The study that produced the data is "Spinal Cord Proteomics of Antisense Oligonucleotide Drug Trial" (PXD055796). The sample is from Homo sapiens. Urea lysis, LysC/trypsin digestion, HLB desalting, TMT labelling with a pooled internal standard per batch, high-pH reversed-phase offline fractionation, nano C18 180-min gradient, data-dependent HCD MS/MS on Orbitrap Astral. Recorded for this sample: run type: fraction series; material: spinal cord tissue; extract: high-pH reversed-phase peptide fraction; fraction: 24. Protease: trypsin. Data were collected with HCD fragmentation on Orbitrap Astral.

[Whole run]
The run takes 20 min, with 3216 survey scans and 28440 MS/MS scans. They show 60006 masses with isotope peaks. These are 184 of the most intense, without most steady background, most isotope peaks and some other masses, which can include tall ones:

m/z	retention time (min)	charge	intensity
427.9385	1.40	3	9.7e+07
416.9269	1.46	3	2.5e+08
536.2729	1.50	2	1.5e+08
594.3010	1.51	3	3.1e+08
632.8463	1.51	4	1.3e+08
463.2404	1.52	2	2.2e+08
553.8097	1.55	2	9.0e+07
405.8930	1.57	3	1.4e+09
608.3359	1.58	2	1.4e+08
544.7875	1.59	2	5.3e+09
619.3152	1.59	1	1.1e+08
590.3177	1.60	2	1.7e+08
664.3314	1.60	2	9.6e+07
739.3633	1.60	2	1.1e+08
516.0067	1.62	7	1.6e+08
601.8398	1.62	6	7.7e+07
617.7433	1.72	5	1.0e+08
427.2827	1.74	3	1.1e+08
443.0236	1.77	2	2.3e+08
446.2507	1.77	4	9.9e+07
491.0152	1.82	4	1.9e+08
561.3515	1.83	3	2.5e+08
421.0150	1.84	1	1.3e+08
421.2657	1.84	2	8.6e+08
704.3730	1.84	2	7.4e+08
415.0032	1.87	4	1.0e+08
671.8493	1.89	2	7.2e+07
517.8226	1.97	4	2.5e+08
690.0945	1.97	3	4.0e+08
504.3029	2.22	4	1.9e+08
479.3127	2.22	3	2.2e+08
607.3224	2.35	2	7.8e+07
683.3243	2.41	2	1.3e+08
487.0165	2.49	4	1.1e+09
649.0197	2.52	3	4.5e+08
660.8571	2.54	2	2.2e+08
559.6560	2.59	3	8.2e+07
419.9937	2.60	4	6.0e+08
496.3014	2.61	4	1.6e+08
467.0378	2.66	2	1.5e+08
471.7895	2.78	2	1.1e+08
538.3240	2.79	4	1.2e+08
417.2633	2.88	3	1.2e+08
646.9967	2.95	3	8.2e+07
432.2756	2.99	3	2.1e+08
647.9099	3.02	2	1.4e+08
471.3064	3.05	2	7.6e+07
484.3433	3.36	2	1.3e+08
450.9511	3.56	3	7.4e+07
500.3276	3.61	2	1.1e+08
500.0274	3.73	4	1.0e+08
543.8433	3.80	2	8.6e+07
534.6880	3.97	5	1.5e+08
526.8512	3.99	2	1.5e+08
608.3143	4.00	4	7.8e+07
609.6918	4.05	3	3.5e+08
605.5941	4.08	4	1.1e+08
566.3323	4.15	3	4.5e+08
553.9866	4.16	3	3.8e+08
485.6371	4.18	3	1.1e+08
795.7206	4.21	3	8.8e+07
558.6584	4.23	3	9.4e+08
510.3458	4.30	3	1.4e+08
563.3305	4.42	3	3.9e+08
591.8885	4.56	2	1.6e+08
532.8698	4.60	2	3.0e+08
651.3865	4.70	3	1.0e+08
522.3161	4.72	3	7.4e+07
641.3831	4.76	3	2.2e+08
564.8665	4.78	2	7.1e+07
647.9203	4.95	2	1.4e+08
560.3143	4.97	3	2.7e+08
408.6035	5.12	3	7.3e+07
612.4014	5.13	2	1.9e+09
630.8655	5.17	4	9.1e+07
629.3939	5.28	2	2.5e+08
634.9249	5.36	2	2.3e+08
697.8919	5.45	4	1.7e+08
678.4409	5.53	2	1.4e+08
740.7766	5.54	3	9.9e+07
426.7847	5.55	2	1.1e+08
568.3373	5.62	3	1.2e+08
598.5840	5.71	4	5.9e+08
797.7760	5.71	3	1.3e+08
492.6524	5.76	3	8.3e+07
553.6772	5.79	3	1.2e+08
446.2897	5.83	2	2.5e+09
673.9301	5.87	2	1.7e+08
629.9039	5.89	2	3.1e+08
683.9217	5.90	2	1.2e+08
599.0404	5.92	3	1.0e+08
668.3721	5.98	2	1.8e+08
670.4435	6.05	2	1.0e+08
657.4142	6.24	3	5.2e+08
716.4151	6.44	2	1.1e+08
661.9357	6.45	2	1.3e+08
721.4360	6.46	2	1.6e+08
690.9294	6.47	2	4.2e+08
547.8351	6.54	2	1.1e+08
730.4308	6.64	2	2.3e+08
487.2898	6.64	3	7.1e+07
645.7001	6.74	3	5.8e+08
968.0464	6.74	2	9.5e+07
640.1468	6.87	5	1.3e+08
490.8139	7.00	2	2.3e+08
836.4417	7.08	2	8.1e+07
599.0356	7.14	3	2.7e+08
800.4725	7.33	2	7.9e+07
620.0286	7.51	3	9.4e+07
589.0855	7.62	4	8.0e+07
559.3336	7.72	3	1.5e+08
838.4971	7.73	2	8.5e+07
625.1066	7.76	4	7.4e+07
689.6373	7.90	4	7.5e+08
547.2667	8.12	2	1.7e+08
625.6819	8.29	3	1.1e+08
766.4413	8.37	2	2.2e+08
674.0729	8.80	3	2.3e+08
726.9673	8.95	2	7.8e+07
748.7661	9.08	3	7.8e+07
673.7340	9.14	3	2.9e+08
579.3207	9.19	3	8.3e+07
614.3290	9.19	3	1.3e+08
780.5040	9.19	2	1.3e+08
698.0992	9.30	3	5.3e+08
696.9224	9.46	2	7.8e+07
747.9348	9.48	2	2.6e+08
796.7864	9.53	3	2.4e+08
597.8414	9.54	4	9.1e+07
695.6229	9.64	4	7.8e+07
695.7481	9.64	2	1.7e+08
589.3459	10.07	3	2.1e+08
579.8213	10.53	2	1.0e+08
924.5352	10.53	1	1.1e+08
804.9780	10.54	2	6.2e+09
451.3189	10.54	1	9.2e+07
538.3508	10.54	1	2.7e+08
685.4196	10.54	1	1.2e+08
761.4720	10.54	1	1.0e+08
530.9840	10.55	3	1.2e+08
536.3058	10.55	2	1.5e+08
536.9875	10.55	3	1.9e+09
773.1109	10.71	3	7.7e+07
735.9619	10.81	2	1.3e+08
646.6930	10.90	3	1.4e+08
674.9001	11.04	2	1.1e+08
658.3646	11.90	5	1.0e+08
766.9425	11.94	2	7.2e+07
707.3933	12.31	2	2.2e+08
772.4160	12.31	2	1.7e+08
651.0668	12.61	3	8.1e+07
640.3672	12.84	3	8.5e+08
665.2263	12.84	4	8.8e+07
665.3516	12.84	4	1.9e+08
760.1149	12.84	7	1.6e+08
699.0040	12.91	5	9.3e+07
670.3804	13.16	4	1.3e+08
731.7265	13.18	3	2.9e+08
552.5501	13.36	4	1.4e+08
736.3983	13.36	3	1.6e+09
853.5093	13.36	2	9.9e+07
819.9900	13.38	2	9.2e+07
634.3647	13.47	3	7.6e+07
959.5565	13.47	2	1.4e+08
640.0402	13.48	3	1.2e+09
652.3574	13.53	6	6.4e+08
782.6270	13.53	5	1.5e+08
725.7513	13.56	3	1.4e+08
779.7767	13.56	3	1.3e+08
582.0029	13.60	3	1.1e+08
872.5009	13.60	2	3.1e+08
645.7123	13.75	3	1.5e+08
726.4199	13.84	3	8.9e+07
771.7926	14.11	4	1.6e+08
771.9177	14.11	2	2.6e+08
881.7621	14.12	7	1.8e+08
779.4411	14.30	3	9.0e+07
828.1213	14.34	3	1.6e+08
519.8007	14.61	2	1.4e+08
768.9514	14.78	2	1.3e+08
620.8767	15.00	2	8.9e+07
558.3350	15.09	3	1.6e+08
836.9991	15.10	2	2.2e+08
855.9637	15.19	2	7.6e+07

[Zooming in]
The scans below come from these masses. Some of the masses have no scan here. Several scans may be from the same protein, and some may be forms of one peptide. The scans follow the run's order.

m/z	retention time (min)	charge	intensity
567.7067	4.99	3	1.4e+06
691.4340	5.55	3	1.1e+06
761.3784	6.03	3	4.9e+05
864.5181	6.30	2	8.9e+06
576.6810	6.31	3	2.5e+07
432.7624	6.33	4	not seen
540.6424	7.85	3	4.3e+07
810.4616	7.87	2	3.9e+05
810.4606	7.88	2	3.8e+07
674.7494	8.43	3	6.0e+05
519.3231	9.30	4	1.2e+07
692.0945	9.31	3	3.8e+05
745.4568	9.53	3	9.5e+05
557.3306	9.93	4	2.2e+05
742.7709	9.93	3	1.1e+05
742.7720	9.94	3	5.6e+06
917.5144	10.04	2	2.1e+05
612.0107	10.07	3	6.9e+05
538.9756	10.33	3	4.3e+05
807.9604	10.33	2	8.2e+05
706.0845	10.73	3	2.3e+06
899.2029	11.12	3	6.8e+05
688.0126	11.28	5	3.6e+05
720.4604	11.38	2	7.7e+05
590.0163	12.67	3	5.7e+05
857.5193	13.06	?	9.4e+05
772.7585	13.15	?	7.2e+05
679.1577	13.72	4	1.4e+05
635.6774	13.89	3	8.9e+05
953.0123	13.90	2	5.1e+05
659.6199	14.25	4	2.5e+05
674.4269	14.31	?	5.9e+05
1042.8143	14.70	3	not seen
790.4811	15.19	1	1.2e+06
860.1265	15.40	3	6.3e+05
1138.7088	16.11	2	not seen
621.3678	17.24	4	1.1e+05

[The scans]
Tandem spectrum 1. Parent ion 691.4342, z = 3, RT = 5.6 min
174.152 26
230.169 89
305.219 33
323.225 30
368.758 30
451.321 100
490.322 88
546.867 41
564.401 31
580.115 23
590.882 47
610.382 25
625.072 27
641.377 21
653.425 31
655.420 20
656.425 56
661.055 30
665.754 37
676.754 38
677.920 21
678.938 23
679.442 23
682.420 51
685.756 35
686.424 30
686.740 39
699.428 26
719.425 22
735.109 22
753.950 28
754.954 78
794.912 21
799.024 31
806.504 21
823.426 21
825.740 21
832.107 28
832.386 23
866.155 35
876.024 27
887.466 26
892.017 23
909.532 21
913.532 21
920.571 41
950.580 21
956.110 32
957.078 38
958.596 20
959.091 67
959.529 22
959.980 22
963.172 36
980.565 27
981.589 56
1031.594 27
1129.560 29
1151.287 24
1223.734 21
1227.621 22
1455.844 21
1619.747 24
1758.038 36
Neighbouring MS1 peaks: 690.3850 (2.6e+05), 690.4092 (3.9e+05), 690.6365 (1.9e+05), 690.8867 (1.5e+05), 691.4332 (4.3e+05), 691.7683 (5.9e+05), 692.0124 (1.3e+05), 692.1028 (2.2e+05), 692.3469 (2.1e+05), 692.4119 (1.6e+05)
Assignments: 451.321 y1 | 490.322 b3(2+) | 546.867 b4(2+) | 564.401 y2 | 682.420 b7-17(2+) | 685.756 precursor-17(3+) | 754.954 b8(2+) | 806.504 y4 | 980.565 y6
Possible identities:
  [+304.2071]-K[+304.2071]LELSSNQIK[+304.2071]	98%
From: Toll-like receptor 3 (TLR3, O15455)

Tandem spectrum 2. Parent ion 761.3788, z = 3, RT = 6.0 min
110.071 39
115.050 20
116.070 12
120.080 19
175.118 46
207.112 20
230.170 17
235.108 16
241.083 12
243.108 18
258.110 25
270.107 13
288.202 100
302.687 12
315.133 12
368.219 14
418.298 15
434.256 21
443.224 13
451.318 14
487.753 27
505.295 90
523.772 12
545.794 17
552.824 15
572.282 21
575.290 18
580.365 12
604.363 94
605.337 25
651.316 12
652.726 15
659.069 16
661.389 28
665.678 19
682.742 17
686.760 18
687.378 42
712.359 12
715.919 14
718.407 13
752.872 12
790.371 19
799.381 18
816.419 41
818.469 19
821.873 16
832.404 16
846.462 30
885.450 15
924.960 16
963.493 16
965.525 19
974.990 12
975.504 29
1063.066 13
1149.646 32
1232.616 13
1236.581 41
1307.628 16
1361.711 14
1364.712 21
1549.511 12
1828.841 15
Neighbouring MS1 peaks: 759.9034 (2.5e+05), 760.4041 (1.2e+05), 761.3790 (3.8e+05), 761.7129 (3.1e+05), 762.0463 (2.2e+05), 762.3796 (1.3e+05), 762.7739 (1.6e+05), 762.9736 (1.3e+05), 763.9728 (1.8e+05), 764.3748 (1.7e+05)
Assignments: 115.050 int GG | 120.080 imm(F) | 175.118 y1 | 207.112 int SF-28 | 235.108 int SF | 243.108 int GGQ | 258.110 int QE | 288.202 y2 | 434.256 b1 | 505.295 b2 | 604.363 b3 | 661.389 b4 | 687.378 y6 | 718.407 b5 | 816.419 y7 | 818.469 a6 | 846.462 b6 | 963.493 y8 | 975.504 b7 | 1232.616 b10 | 1236.581 y11 | 1307.628 y12
Possible identities:
  [+304.2071]-EAVGGQEAGESFEGQVDLR	99%
From: Apolipoprotein B receptor (APOBR, Q0VD83)

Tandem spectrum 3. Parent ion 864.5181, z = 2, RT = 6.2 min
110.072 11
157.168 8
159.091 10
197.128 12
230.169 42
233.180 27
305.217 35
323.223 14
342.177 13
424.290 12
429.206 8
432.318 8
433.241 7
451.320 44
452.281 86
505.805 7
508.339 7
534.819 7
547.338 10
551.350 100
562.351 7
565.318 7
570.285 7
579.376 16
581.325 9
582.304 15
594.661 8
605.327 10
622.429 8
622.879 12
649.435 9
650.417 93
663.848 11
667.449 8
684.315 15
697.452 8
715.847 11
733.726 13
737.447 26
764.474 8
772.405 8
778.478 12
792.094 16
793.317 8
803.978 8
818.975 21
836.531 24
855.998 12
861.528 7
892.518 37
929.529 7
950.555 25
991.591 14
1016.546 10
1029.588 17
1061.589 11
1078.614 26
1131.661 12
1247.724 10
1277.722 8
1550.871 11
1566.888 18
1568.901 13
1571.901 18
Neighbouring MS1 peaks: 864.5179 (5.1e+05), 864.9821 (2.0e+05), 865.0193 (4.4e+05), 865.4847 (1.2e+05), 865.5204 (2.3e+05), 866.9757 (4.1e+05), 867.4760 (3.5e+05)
Assignments: 342.177 int VQN | 424.290 a1 | 429.206 int QNVS | 451.320 y1 | 452.281 b1 | 551.350 b2 | 562.351 y2-17 | 579.376 y2 | 622.429 a3 | 650.417 b3 | 737.447 y4 | 778.478 b4 | 855.998 precursor-17(2+) | 892.518 b5 | 950.555 y6 | 991.591 b6 | 1061.589 b7-17 | 1078.614 b7 | 1131.661 b8-18 | 1277.722 b9
Possible identities:
  [+304.2071]-FVVQNVSAQK[+304.2071]	99%
From: Heat shock protein 105 kDa (HSPH1, Q92598)

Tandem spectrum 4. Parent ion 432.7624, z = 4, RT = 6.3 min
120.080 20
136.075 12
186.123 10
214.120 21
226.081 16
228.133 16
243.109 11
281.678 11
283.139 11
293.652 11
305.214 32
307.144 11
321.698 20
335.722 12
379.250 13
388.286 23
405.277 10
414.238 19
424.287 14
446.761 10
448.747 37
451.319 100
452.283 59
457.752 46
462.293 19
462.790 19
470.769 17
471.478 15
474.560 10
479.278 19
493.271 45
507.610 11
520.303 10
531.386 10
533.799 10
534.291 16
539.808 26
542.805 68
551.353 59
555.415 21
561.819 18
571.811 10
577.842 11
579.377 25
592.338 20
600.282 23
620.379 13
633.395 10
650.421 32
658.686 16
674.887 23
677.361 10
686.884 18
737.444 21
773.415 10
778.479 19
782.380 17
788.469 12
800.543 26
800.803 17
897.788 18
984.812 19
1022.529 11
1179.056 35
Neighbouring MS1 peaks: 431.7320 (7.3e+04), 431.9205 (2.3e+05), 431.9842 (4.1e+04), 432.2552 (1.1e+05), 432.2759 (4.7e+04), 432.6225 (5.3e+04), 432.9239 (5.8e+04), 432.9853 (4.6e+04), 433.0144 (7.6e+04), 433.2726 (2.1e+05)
The same neutral mass as scan 3, at another charge and at about the same time. Recurring here: that scan's b1, b2, b3, b4, y1, y2 and y4.
Assignments: 120.080 imm(F) | 281.678 y2-17(2+) | 305.214 intact tag | 424.287 a1 | 451.319 y1 | 452.283 b1 | 539.808 y7(2+) | 551.353 b2 | 579.377 y2 | 633.395 y3-17 | 650.421 b3 | 737.444 y4 | 778.479 b4
Possible identities:
  [+304.2071]-FVVQNVSAQK[+304.2071]	99%
From: Heat shock protein 105 kDa (HSPH1, Q92598)

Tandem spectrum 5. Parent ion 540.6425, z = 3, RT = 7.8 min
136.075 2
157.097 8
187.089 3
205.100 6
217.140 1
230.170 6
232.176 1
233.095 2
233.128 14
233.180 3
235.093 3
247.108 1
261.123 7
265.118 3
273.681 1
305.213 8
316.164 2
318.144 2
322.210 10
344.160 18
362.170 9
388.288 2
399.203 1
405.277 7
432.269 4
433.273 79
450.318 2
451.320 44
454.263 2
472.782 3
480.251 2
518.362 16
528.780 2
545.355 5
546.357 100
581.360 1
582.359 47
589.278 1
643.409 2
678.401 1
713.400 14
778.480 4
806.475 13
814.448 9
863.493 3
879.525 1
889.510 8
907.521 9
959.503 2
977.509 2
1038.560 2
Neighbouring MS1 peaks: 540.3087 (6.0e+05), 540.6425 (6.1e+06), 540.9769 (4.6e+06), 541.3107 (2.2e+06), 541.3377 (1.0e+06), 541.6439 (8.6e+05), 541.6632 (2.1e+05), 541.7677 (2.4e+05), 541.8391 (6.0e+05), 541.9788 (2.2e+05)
Assignments: 136.075 imm(Y) | 205.100 int TM-28 | 233.095 int TM | 233.128 int PY-28 | 247.108 int YT-18 | 261.123 int PY | 265.118 int YT | 305.213 intact tag | 344.160 int PYT-18 | 362.170 int PYT | 405.277 a1 | 433.273 b1 | 451.320 y1 | 480.251 y5-18(2+) | 518.362 a2 | 528.780 y6-18(2+) | 546.357 b2 | 582.359 y2 | 643.409 b3 | 713.400 y3 | 778.480 a4 | 806.475 b4 | 814.448 y4 | 879.525 a5 | 889.510 b5-18 | 907.521 b5 | 959.503 y5-18 | 977.509 y5 | 1038.560 b6
Possible identities:
  [+304.2071]-QIPYTMMK[+304.2071]	99%
From: Solute carrier family 25 member 3 (SLC25A3, Q00325)

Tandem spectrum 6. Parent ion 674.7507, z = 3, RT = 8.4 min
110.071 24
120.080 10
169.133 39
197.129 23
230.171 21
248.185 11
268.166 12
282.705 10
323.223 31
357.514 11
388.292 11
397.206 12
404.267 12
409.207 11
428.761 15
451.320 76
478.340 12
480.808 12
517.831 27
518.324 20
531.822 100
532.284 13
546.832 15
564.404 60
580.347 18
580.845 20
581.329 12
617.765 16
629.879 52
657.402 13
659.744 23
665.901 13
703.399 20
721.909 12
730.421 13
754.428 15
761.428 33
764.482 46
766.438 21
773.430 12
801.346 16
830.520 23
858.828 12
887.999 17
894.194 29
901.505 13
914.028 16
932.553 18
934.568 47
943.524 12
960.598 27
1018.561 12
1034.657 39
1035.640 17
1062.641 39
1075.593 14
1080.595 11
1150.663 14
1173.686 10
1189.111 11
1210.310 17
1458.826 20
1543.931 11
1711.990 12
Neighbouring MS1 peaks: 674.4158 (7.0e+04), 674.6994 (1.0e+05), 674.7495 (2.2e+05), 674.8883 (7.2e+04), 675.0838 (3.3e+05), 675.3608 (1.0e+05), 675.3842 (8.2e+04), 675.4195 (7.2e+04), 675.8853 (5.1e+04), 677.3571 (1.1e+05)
Assignments: 120.080 imm(F) | 169.133 int PV-28 | 197.129 int PV | 268.166 int PVA | 282.705 y2(2+) | 397.206 int PVAE | 451.320 y1 | 480.808 y6(2+) | 531.822 b6(2+) | 564.404 y2 | 580.347 b7(2+) | 580.845 b7(2+) 13C | 629.879 b8(2+) | 657.402 b3-17 | 665.901 y9-18(2+) | 764.482 y4 | 934.568 b5 | 960.598 y6 | 1062.641 b6 | 1458.826 b10 | 1543.931 y11-18
Possible identities:
  [+304.2071]-RNVIFQPVAELK[+304.2071]	98%
From: ATP-dependent 6-phosphofructokinase, platelet type (PFKP, Q01813)

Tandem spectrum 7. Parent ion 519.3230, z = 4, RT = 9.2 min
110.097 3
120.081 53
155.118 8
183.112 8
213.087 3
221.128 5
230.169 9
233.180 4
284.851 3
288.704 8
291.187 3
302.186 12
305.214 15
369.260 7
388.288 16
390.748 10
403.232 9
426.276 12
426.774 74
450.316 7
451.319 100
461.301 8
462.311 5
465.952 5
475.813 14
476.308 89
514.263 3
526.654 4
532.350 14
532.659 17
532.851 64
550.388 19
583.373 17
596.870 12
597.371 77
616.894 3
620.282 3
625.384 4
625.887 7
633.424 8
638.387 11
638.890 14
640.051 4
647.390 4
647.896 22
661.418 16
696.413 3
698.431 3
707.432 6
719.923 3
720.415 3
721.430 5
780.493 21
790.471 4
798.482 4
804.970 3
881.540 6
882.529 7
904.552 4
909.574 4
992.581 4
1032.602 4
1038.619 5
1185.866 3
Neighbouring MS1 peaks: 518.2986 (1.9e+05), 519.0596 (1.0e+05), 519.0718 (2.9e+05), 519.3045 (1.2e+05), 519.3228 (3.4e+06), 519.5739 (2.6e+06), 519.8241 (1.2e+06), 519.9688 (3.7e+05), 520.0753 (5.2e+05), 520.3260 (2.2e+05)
Assignments: 120.081 imm(F) | 155.118 int T[-18.0106]V-28 | 183.112 int T[-18.0106]V | 305.214 intact tag | 369.260 b1(2+) | 390.748 y4(2+) | 426.774 b2(2+) | 451.319 y1 | 476.308 b3(2+) | 532.851 b4(2+) | 550.388 y2 | 597.371 b5(2+) | 633.424 y3 | 638.890 b6-18(2+) | 647.896 b6(2+) | 721.430 b7(2+) | 780.493 y4 | 881.540 y5 | 992.581 y6-18
Possible identities:
  [+304.2071]-K[+304.2071]DVLETFT[-18.0106]VK[+304.2071]	90%
From: CD9 antigen (CD9, P21926)

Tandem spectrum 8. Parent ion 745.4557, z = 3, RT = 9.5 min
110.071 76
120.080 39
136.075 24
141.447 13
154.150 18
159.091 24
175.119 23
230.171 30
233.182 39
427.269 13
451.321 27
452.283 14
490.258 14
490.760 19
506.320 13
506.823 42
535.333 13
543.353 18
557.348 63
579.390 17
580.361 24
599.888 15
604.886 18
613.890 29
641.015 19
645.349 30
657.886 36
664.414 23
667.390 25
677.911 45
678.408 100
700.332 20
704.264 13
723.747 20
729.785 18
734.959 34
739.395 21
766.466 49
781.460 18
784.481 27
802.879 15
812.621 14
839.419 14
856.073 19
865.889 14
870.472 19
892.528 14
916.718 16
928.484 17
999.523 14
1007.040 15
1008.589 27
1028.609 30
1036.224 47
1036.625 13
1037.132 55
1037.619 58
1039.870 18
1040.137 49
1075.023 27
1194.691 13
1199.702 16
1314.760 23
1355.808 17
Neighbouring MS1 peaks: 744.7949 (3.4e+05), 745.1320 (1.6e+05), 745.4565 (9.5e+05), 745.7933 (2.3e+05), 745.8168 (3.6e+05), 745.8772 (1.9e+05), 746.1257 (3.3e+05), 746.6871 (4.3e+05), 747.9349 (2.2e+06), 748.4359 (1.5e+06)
Assignments: 120.080 imm(F) | 451.321 y1 | 506.823 b4(2+) | 557.348 b5(2+) | 604.886 b6-18(2+) | 613.890 b6(2+) | 667.390 y3 | 678.408 b7(2+) | 734.959 b8(2+) | 766.466 y4 | 784.481 b9(2+) | 892.528 b11(2+) | 1008.589 y6 | 1355.808 b7
Possible identities:
  [+304.2071]-K[+304.2071]FGATLEIVTDK[+304.2071]	99%
From: Eukaryotic peptide chain release factor subunit 1 (ETF1, P62495)

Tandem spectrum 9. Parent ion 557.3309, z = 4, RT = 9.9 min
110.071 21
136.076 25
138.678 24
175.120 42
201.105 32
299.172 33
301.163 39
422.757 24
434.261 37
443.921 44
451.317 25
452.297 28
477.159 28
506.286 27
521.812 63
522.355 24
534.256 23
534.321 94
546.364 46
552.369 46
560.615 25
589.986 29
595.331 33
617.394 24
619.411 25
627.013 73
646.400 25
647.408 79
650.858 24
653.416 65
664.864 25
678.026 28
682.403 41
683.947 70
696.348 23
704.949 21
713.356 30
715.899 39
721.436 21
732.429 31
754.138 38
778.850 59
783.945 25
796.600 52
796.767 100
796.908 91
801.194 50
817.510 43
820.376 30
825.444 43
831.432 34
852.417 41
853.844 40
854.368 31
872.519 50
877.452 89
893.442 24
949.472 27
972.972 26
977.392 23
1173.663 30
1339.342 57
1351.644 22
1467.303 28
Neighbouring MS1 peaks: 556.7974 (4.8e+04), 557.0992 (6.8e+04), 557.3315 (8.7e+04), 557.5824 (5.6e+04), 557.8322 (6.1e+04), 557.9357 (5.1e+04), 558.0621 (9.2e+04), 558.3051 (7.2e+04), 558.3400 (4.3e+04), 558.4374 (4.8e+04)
Assignments: 451.317 y1 | 534.321 b2 | 552.369 y2 | 619.411 a3 | 647.408 b3 | 653.416 y3 | 817.510 b5 | 1173.663 b8
Possible identities:
  [+304.2071]-QTIIGQPMSVTITTK[+304.2071]	99%
From: Tripartite motif-containing protein 2 (TRIM2, Q9C040)

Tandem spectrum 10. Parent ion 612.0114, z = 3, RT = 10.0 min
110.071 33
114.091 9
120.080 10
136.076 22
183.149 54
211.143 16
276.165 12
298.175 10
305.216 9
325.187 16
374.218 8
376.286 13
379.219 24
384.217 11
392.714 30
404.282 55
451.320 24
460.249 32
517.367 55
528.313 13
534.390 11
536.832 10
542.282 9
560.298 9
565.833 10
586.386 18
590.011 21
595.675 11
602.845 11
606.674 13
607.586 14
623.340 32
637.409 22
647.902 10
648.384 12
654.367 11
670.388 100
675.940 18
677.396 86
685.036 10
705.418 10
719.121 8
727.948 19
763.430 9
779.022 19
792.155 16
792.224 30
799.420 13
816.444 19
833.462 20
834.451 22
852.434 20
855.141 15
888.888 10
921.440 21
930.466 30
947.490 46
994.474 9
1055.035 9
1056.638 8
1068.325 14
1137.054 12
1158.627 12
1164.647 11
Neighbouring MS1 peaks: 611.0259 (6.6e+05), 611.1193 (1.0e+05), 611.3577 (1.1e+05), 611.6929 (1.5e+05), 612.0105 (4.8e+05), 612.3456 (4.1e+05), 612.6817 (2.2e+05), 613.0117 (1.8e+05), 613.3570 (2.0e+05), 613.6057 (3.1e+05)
Assignments: 136.076 imm(Y) | 276.165 y2 | 298.175 int PLS | 305.216 intact tag | 325.187 int PIN | 376.286 a1 | 404.282 b1 | 460.249 y4 | 517.367 b2 | 670.388 y6 | 677.396 b3 | 833.462 y7 | 930.466 y8-17 | 947.490 y8 | 1164.647 b7
Possible identities:
  [+304.2071]-VLC[+57.0215]PINYPLSPTR	99%
From: E3 ubiquitin-protein ligase TRIM47 (TRIM47, Q96LD4)

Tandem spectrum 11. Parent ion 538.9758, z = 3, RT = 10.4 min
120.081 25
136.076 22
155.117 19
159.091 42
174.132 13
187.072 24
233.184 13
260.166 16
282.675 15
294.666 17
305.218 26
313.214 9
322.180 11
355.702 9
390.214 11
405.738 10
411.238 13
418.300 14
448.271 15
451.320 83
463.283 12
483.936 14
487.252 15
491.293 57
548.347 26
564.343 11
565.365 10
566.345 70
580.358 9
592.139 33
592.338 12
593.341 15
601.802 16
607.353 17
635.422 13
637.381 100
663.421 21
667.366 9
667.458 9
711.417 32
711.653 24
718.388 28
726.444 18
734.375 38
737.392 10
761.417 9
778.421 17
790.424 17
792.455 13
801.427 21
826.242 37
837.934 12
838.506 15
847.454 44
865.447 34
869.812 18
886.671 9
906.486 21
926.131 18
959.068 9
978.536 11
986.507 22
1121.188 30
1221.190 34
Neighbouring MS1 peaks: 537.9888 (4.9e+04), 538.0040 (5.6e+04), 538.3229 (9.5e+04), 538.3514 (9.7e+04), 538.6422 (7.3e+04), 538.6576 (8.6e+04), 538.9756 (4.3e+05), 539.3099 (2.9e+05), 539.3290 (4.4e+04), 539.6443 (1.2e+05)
Assignments: 159.091 imm(W) | 451.320 y1 | 491.293 b1 | 564.343 a2 | 566.345 y2 | 592.338 b2 | 637.381 y3 | 778.421 b3 | 865.447 b4 | 978.536 b5
Possible identities:
  [+304.2071]-WTWSIADK[+304.2071]	99%
From: Very long chain fatty acid elongase 4 (ELOVL4, Q9GZR5)

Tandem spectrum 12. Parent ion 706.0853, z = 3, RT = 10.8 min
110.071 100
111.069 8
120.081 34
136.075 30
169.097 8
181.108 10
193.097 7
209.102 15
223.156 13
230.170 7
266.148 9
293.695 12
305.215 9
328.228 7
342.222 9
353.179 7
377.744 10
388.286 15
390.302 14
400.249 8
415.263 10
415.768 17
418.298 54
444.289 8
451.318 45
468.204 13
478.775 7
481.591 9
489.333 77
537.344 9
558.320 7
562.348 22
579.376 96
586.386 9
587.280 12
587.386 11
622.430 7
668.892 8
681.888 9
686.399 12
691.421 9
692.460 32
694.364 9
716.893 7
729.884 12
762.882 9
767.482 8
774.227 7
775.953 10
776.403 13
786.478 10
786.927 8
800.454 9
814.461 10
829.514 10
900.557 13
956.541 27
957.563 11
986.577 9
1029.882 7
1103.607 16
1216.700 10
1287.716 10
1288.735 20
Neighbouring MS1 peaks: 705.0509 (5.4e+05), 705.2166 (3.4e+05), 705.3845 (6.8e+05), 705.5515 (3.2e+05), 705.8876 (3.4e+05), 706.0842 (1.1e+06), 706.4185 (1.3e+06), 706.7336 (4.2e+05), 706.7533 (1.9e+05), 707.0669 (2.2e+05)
Assignments: 110.071 imm(H) | 120.081 imm(F) | 169.097 int AP | 181.108 int AH-28 | 209.102 int AH | 266.148 int APP | 305.215 intact tag | 353.179 int PPAS | 390.302 a1 | 415.263 y4(2+) | 418.298 b1 | 451.318 y1 | 468.204 int PPASD | 489.333 b2 | 562.348 y2-17 | 579.376 y2 | 586.386 b3 | 681.888 y9(2+) | 692.460 y3 | 814.461 y12(2+) | 829.514 y4 | 900.557 y5 | 956.541 b7 | 1103.607 b8 | 1216.700 b9 | 1287.716 b10
Possible identities:
  [+304.2071]-IAPPASDFLAHIQK[+304.2071]	99%
From: Integrin alpha-X (ITGAX, P20702)

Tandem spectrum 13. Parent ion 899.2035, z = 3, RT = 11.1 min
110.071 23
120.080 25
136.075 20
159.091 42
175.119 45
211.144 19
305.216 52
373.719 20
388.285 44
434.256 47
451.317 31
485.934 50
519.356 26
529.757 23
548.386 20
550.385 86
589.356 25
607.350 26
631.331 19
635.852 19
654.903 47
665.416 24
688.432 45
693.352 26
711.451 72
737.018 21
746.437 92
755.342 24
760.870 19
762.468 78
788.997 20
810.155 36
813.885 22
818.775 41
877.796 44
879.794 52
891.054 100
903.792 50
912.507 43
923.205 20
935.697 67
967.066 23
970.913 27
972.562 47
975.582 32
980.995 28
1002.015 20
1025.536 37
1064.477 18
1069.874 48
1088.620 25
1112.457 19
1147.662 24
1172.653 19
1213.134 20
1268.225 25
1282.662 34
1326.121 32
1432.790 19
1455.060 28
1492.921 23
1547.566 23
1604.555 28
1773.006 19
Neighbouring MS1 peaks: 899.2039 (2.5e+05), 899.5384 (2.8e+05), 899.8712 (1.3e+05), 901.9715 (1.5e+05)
Assignments: 159.091 imm(W) | 305.216 intact tag | 434.256 b1 | 451.317 y1 | 550.385 y2 | 654.903 y6(2+) | 665.416 y3 | 711.451 y7(2+) | 746.437 b4 | 762.468 y4 | 967.066 y11-17(2+) | 975.582 y11(2+) | 1088.620 b7
Possible identities:
  [+304.2071]-EVVNIQTWINK[+304.2071]PDVK[+304.2071]	99%
From: TBC1 domain family member 23 (TBC1D23, Q9NUY8)

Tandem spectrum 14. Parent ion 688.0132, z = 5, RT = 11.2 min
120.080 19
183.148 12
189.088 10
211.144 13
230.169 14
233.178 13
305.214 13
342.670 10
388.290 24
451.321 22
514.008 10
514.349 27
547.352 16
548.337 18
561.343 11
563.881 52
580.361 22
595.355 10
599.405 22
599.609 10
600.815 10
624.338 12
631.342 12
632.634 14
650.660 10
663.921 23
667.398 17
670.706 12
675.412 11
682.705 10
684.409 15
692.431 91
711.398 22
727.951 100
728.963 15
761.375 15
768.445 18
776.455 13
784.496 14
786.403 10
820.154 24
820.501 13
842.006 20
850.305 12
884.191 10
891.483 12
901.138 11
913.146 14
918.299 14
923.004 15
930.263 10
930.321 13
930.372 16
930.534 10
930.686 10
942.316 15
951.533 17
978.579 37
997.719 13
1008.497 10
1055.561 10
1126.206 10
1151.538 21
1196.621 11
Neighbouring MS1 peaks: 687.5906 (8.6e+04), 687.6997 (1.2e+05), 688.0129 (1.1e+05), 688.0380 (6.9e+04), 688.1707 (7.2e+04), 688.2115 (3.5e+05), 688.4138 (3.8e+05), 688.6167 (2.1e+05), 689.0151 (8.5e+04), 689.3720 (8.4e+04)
Assignments: 183.148 int PI-28 | 189.088 int TS | 211.144 int PI | 305.214 intact tag | 451.321 y1 | 514.349 b6(2+) | 547.352 int NK[+304.2071] | 563.881 b7(2+) | 580.361 y2 | 599.405 b8(2+) | 663.921 b9(2+) | 667.398 y3 | 675.412 int QNK[+304.2071] | 684.409 precursor-18(5+) | 692.431 b10(2+) | 727.951 b11(2+) | 768.445 y4 | 776.455 int TQNK[+304.2071] | 784.496 b12(2+) | 820.154 b17(3+) | 842.006 b13(2+) | 978.579 y6
Possible identities:
  [+304.2071]-RLNIIIVAEGAIDTQNK[+304.2071]PITSEK[+304.2071]	99%
From: ATP-dependent 6-phosphofructokinase, platelet type (PFKP, Q01813)

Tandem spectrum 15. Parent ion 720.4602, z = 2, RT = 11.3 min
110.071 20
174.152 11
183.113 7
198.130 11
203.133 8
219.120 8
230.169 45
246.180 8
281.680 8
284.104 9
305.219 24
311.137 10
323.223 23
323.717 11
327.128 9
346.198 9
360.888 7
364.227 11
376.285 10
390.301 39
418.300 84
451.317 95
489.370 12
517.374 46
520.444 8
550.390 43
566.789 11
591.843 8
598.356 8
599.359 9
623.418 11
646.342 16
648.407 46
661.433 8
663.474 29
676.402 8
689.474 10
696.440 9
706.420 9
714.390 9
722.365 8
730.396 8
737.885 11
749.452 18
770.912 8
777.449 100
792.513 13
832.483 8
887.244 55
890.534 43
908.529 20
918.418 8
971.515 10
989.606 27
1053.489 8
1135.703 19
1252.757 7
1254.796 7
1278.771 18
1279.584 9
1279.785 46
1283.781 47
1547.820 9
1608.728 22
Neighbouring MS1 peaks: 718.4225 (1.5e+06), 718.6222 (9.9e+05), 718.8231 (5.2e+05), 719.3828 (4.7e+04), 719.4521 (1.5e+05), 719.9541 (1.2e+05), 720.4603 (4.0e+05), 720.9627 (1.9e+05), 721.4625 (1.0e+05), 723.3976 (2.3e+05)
Assignments: 390.301 a1 | 418.300 b1 | 451.317 y1 | 489.370 a2 | 517.374 b2 | 550.390 y2 | 648.407 b3 | 663.474 y3 | 749.452 a4 | 777.449 b4 | 792.513 y4 | 890.534 b5 | 989.606 b6
Possible identities:
  [+304.2071]-LVMELVK[+304.2071]	99%
From: Serine/threonine-protein kinase DCLK1 (DCLK1, O15075) (or a close relative)

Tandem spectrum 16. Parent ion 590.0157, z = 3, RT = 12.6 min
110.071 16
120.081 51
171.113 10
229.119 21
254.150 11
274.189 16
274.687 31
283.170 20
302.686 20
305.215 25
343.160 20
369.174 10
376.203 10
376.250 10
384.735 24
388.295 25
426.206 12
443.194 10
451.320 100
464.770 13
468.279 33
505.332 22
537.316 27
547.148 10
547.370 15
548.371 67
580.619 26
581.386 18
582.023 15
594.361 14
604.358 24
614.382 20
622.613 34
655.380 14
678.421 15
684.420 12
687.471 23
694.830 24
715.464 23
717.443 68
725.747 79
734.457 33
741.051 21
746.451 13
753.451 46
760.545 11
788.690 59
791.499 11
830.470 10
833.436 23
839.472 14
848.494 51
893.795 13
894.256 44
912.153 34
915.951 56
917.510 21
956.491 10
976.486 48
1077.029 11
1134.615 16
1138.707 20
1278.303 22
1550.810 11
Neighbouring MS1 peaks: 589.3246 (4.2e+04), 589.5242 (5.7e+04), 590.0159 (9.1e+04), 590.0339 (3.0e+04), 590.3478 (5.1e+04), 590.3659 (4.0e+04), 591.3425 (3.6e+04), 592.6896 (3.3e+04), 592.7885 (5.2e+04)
Assignments: 274.687 y2(2+) | 305.215 intact tag | 376.250 b1 | 451.320 y1 | 548.371 y2 | 604.358 b3 | 717.443 b4 | 830.470 b5-18 | 848.494 b5
Possible identities:
  [+304.2071]-AVELMC[+57.0215]LVPK[+304.2071]	75%
From: Kalirin (KALRN, O60229), if the peptide is right

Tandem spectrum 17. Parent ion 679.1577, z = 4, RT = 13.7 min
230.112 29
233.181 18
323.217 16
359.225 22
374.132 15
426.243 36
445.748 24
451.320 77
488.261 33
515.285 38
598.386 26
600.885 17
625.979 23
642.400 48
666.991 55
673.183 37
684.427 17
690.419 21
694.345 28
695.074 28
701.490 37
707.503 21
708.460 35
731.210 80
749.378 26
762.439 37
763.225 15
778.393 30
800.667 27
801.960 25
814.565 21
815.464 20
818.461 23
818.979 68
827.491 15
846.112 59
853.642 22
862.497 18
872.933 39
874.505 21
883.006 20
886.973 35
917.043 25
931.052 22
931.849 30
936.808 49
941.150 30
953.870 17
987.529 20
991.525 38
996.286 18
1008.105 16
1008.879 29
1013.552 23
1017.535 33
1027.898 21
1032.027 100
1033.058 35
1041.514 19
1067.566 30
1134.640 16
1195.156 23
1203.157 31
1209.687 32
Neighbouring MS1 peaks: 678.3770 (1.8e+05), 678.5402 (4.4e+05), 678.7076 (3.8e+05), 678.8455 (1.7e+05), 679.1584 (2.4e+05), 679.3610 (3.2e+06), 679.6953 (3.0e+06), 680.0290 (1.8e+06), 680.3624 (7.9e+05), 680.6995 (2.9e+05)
Assignments: 451.320 y1 | 701.490 b4 | 708.460 y4 | 762.439 b11(2+) | 814.565 b5 | 818.979 b12(2+) | 874.505 b13-17(2+) | 883.006 b13(2+) | 931.052 b14-17(2+)
Possible identities:
  [+304.2071]-GLILLIDHSQELQLQSGLK[+304.2071]	90%
From: Microsomal triglyceride transfer protein large subunit (MTTP, P55157)

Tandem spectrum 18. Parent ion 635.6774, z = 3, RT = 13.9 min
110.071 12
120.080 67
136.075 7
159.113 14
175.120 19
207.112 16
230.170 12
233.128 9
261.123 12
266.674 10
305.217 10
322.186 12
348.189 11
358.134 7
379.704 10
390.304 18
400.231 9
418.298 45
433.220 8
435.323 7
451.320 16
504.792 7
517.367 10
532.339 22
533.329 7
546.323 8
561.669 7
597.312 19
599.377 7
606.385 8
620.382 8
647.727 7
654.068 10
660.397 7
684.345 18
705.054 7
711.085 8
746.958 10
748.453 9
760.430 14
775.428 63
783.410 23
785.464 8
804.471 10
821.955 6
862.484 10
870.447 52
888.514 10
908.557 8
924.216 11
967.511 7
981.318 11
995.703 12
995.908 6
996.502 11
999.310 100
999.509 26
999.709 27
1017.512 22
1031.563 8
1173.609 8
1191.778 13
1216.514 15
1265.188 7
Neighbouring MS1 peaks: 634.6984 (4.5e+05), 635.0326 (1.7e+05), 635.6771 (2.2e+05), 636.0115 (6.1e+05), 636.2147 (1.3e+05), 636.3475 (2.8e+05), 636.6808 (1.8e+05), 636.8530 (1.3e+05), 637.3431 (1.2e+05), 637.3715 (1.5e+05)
Assignments: 120.080 imm(F) | 175.120 y1 | 322.186 y2 | 348.189 int LFS | 358.134 int NQD | 390.304 a1 | 418.298 b1 | 433.220 y3-17 | 532.339 b2 | 597.312 y4 | 660.397 b3 | 684.345 y5 | 775.428 b4 | 783.410 y6 | 870.447 y7 | 888.514 b5 | 999.509 y8-18 | 1017.512 y8
Possible identities:
  [+304.2071]-LNQDLFSVSFQFR	99%
From: Contactin-associated protein-like 2 (CNTNAP2, Q9UHC6)

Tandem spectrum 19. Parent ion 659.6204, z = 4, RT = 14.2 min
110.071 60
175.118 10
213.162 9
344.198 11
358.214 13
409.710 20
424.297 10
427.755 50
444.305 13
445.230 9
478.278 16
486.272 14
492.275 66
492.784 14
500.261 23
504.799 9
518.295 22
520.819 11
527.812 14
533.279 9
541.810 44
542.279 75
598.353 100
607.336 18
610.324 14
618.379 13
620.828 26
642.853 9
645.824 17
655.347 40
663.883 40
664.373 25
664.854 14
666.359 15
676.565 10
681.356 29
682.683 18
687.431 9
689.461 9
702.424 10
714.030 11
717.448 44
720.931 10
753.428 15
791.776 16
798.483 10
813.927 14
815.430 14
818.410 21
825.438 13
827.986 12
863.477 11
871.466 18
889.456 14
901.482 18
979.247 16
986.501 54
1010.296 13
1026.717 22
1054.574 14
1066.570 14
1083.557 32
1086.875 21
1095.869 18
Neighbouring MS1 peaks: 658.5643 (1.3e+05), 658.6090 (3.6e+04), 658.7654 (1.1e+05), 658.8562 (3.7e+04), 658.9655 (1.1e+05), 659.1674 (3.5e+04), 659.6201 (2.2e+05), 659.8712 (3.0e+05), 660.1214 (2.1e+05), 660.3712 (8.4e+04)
Assignments: 110.071 imm(H) | 175.118 y1 | 344.198 int VLM | 358.214 int LML | 409.710 y6(2+) | 427.755 b5(2+) | 445.230 y7(2+) | 492.275 b6(2+) | 518.295 y4 | 533.279 y9-18(2+) | 541.810 b7(2+) | 542.279 y9(2+) | 598.353 b8(2+) | 618.379 b3 | 663.883 b9(2+) | 681.356 y5 | 717.448 b4 | 818.410 y6 | 889.456 y7 | 986.501 y8 | 1083.557 y9
Possible identities:
  [+304.2071]-LEAVHEVLMLLPPAHYETLR	99%
From: Beta-chimaerin (CHN2, P52757)

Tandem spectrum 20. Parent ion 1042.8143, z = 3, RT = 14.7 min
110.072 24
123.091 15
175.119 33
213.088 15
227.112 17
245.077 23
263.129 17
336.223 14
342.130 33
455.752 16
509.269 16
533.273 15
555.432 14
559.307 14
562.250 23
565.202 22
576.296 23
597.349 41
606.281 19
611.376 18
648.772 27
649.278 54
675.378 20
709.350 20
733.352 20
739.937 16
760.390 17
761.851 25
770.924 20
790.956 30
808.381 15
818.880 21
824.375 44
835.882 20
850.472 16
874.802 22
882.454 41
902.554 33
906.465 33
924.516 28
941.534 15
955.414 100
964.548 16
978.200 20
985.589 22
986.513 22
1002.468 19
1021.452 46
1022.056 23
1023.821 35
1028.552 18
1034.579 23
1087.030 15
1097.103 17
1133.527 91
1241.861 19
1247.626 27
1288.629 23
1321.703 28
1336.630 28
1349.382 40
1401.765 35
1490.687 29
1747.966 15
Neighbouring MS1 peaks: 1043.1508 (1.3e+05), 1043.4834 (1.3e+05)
Assignments: 175.119 y1 | 342.130 int PDE | 509.269 b2 | 562.250 y4 | 649.278 y5 | 709.350 b4 | 824.375 b5 | 955.414 b6 | 1133.527 y9 | 1490.687 y12
Possible identities:
  [+304.2071]-GM[+15.9949]EADMPDEINIDELLELESEEER	90%
From: Protein phosphatase 1 regulatory subunit 14A (PPP1R14A, Q96A00)

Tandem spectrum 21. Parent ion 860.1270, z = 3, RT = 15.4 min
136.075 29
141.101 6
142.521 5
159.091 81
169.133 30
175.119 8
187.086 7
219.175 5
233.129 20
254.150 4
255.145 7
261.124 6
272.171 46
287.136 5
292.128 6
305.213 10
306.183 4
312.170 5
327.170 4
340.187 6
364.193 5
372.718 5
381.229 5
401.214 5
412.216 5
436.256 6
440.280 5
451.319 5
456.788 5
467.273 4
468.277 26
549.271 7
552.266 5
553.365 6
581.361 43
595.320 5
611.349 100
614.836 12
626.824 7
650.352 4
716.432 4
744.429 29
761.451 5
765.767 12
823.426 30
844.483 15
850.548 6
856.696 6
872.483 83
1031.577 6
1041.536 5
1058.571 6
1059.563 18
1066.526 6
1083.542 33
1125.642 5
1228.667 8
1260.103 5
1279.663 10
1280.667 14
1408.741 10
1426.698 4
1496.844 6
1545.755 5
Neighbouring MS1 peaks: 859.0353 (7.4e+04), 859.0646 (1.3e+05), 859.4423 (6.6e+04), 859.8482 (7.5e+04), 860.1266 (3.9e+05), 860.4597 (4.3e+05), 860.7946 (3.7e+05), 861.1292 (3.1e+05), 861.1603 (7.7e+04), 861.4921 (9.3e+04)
Assignments: 136.075 imm(Y) | 159.091 imm(W) | 175.119 y1 | 233.129 int PY-28 | 255.145 y2-17 | 261.124 int PY | 272.171 y2 | 292.128 int YQ | 305.213 intact tag | 340.187 int PLE | 401.214 y3 | 412.216 y7(2+) | 440.280 a1 | 468.277 b1 | 552.266 int PDPLE | 553.365 a2 | 581.361 b2 | 611.349 y5 | 716.432 a3 | 744.429 b3 | 823.426 y7 | 844.483 a4 | 872.483 b4 | 1041.536 b5-17 | 1058.571 b5 | 1066.526 y9-17 | 1083.542 y9 | 1228.667 b7 | 1279.663 y11 | 1280.667 y11 13C
Possible identities:
  [+304.2071]-YLYQWLGAPVPYPDPLEPR	99%
From: Osteocalcin (BGLAP, P02818)

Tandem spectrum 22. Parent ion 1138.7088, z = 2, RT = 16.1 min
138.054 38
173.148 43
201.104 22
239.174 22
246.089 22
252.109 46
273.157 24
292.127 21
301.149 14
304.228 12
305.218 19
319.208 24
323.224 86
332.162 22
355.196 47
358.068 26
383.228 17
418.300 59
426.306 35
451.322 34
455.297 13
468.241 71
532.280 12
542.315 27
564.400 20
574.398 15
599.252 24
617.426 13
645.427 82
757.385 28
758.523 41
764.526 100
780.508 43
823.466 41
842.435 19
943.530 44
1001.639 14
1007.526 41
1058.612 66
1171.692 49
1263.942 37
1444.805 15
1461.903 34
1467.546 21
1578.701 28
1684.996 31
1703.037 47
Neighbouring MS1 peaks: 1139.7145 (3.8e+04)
Assignments: 305.218 intact tag | 418.300 b1 | 451.322 y1 | 564.400 y2 | 574.398 b3 | 645.427 b4 | 758.523 b5 | 764.526 y4 | 1058.612 b8 | 1171.692 b9 | 1461.903 y10 | 1684.996 y13-18 | 1703.037 y13
Possible identities:
  [+304.2071]-IGVAIGDQILDLSIIK[+304.2071]	99%
From: Fumarylacetoacetase (FAH, P16930)

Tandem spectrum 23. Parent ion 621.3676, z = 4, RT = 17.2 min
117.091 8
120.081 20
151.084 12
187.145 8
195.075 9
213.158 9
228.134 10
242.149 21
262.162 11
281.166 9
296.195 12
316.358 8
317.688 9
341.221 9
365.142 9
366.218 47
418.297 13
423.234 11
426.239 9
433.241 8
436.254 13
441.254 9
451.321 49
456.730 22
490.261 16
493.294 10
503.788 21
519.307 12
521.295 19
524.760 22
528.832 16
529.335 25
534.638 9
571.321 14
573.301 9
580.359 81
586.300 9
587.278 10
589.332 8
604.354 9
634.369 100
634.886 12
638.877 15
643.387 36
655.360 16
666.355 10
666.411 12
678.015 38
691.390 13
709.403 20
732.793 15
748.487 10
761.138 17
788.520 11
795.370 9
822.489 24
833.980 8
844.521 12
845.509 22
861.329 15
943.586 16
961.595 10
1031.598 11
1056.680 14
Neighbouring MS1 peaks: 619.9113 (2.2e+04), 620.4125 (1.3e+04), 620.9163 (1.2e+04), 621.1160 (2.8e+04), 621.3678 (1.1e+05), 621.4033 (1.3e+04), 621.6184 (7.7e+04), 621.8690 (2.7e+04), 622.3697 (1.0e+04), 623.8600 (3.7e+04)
Assignments: no assignments
Possible identities: none found

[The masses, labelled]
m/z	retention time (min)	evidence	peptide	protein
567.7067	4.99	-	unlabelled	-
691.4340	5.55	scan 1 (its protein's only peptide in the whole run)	[+304.2071]-K[+304.2071]LELSSNQIK[+304.2071]	TLR3 (rests on one peptide)
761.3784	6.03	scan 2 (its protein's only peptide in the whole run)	[+304.2071]-EAVGGQEAGESFEGQVDLR	APOBR (rests on one peptide)
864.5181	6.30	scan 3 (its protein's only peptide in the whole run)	[+304.2071]-FVVQNVSAQK[+304.2071]	HSPH1 (rests on one peptide)
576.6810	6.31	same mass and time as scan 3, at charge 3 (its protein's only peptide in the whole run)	[+304.2071]-FVVQNVSAQK[+304.2071]	HSPH1 (rests on one peptide)
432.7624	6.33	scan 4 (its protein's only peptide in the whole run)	[+304.2071]-FVVQNVSAQK[+304.2071]	HSPH1 (rests on one peptide)
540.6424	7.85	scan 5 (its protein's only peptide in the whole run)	[+304.2071]-QIPYTMMK[+304.2071]	SLC25A3 (rests on one peptide)
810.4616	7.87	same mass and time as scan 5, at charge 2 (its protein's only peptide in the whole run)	[+304.2071]-QIPYTMMK[+304.2071]	SLC25A3 (rests on one peptide)
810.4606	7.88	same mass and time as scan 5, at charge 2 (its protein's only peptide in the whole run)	[+304.2071]-QIPYTMMK[+304.2071]	SLC25A3 (rests on one peptide)
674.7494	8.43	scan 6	[+304.2071]-RNVIFQPVAELK[+304.2071]	PFKP
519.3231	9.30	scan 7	[+304.2071]-K[+304.2071]DVLETFT[-18.0106]VK[+304.2071]	CD9
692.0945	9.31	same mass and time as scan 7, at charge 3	[+304.2071]-K[+304.2071]DVLETFT[-18.0106]VK[+304.2071]	CD9
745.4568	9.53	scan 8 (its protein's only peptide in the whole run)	[+304.2071]-K[+304.2071]FGATLEIVTDK[+304.2071]	ETF1 (rests on one peptide)
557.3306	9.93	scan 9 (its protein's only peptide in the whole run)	[+304.2071]-QTIIGQPMSVTITTK[+304.2071]	TRIM2 (rests on one peptide)
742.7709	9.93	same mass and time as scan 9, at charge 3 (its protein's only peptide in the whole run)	[+304.2071]-QTIIGQPMSVTITTK[+304.2071]	TRIM2 (rests on one peptide)
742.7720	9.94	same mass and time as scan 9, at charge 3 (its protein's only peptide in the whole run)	[+304.2071]-QTIIGQPMSVTITTK[+304.2071]	TRIM2 (rests on one peptide)
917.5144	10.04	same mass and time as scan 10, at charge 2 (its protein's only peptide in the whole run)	[+304.2071]-VLC[+57.0215]PINYPLSPTR	TRIM47 (rests on one peptide)
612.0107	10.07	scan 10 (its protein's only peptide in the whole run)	[+304.2071]-VLC[+57.0215]PINYPLSPTR	TRIM47 (rests on one peptide)
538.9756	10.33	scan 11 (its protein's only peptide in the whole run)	[+304.2071]-WTWSIADK[+304.2071]	ELOVL4 (rests on one peptide)
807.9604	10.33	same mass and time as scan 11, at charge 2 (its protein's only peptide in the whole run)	[+304.2071]-WTWSIADK[+304.2071]	ELOVL4 (rests on one peptide)
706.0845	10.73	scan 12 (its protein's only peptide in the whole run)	[+304.2071]-IAPPASDFLAHIQK[+304.2071]	ITGAX (rests on one peptide)
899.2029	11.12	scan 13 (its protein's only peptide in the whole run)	[+304.2071]-EVVNIQTWINK[+304.2071]PDVK[+304.2071]	TBC1D23 (rests on one peptide)
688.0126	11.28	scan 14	[+304.2071]-RLNIIIVAEGAIDTQNK[+304.2071]PITSEK[+304.2071]	PFKP
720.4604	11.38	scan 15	[+304.2071]-LVMELVK[+304.2071]	DCLK1 (or a close relative)
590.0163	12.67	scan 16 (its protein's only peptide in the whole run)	[+304.2071]-AVELMC[+57.0215]LVPK[+304.2071] (uncertain)	KALRN, if the peptide is right (rests on one peptide)
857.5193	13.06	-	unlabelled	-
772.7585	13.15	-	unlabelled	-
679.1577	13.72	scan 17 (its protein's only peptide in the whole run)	[+304.2071]-GLILLIDHSQELQLQSGLK[+304.2071]	MTTP (rests on one peptide)
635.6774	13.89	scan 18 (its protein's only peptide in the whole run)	[+304.2071]-LNQDLFSVSFQFR	CNTNAP2 (rests on one peptide)
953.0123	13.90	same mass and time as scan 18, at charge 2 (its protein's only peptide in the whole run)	[+304.2071]-LNQDLFSVSFQFR	CNTNAP2 (rests on one peptide)
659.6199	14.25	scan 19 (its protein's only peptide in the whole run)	[+304.2071]-LEAVHEVLMLLPPAHYETLR	CHN2 (rests on one peptide)
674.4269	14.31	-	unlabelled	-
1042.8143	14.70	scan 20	[+304.2071]-GM[+15.9949]EADMPDEINIDELLELESEEER	PPP1R14A
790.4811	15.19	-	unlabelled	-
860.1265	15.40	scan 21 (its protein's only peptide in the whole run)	[+304.2071]-YLYQWLGAPVPYPDPLEPR	BGLAP (rests on one peptide)
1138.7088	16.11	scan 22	[+304.2071]-IGVAIGDQILDLSIIK[+304.2071]	FAH
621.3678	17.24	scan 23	unlabelled	-

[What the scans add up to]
- Scans 6 and 14: 2 peptides of ATP-dependent 6-phosphofructokinase, platelet type (PFKP, Q01813). These scans cover residues 265-287 and 725-736 of its 784 residues.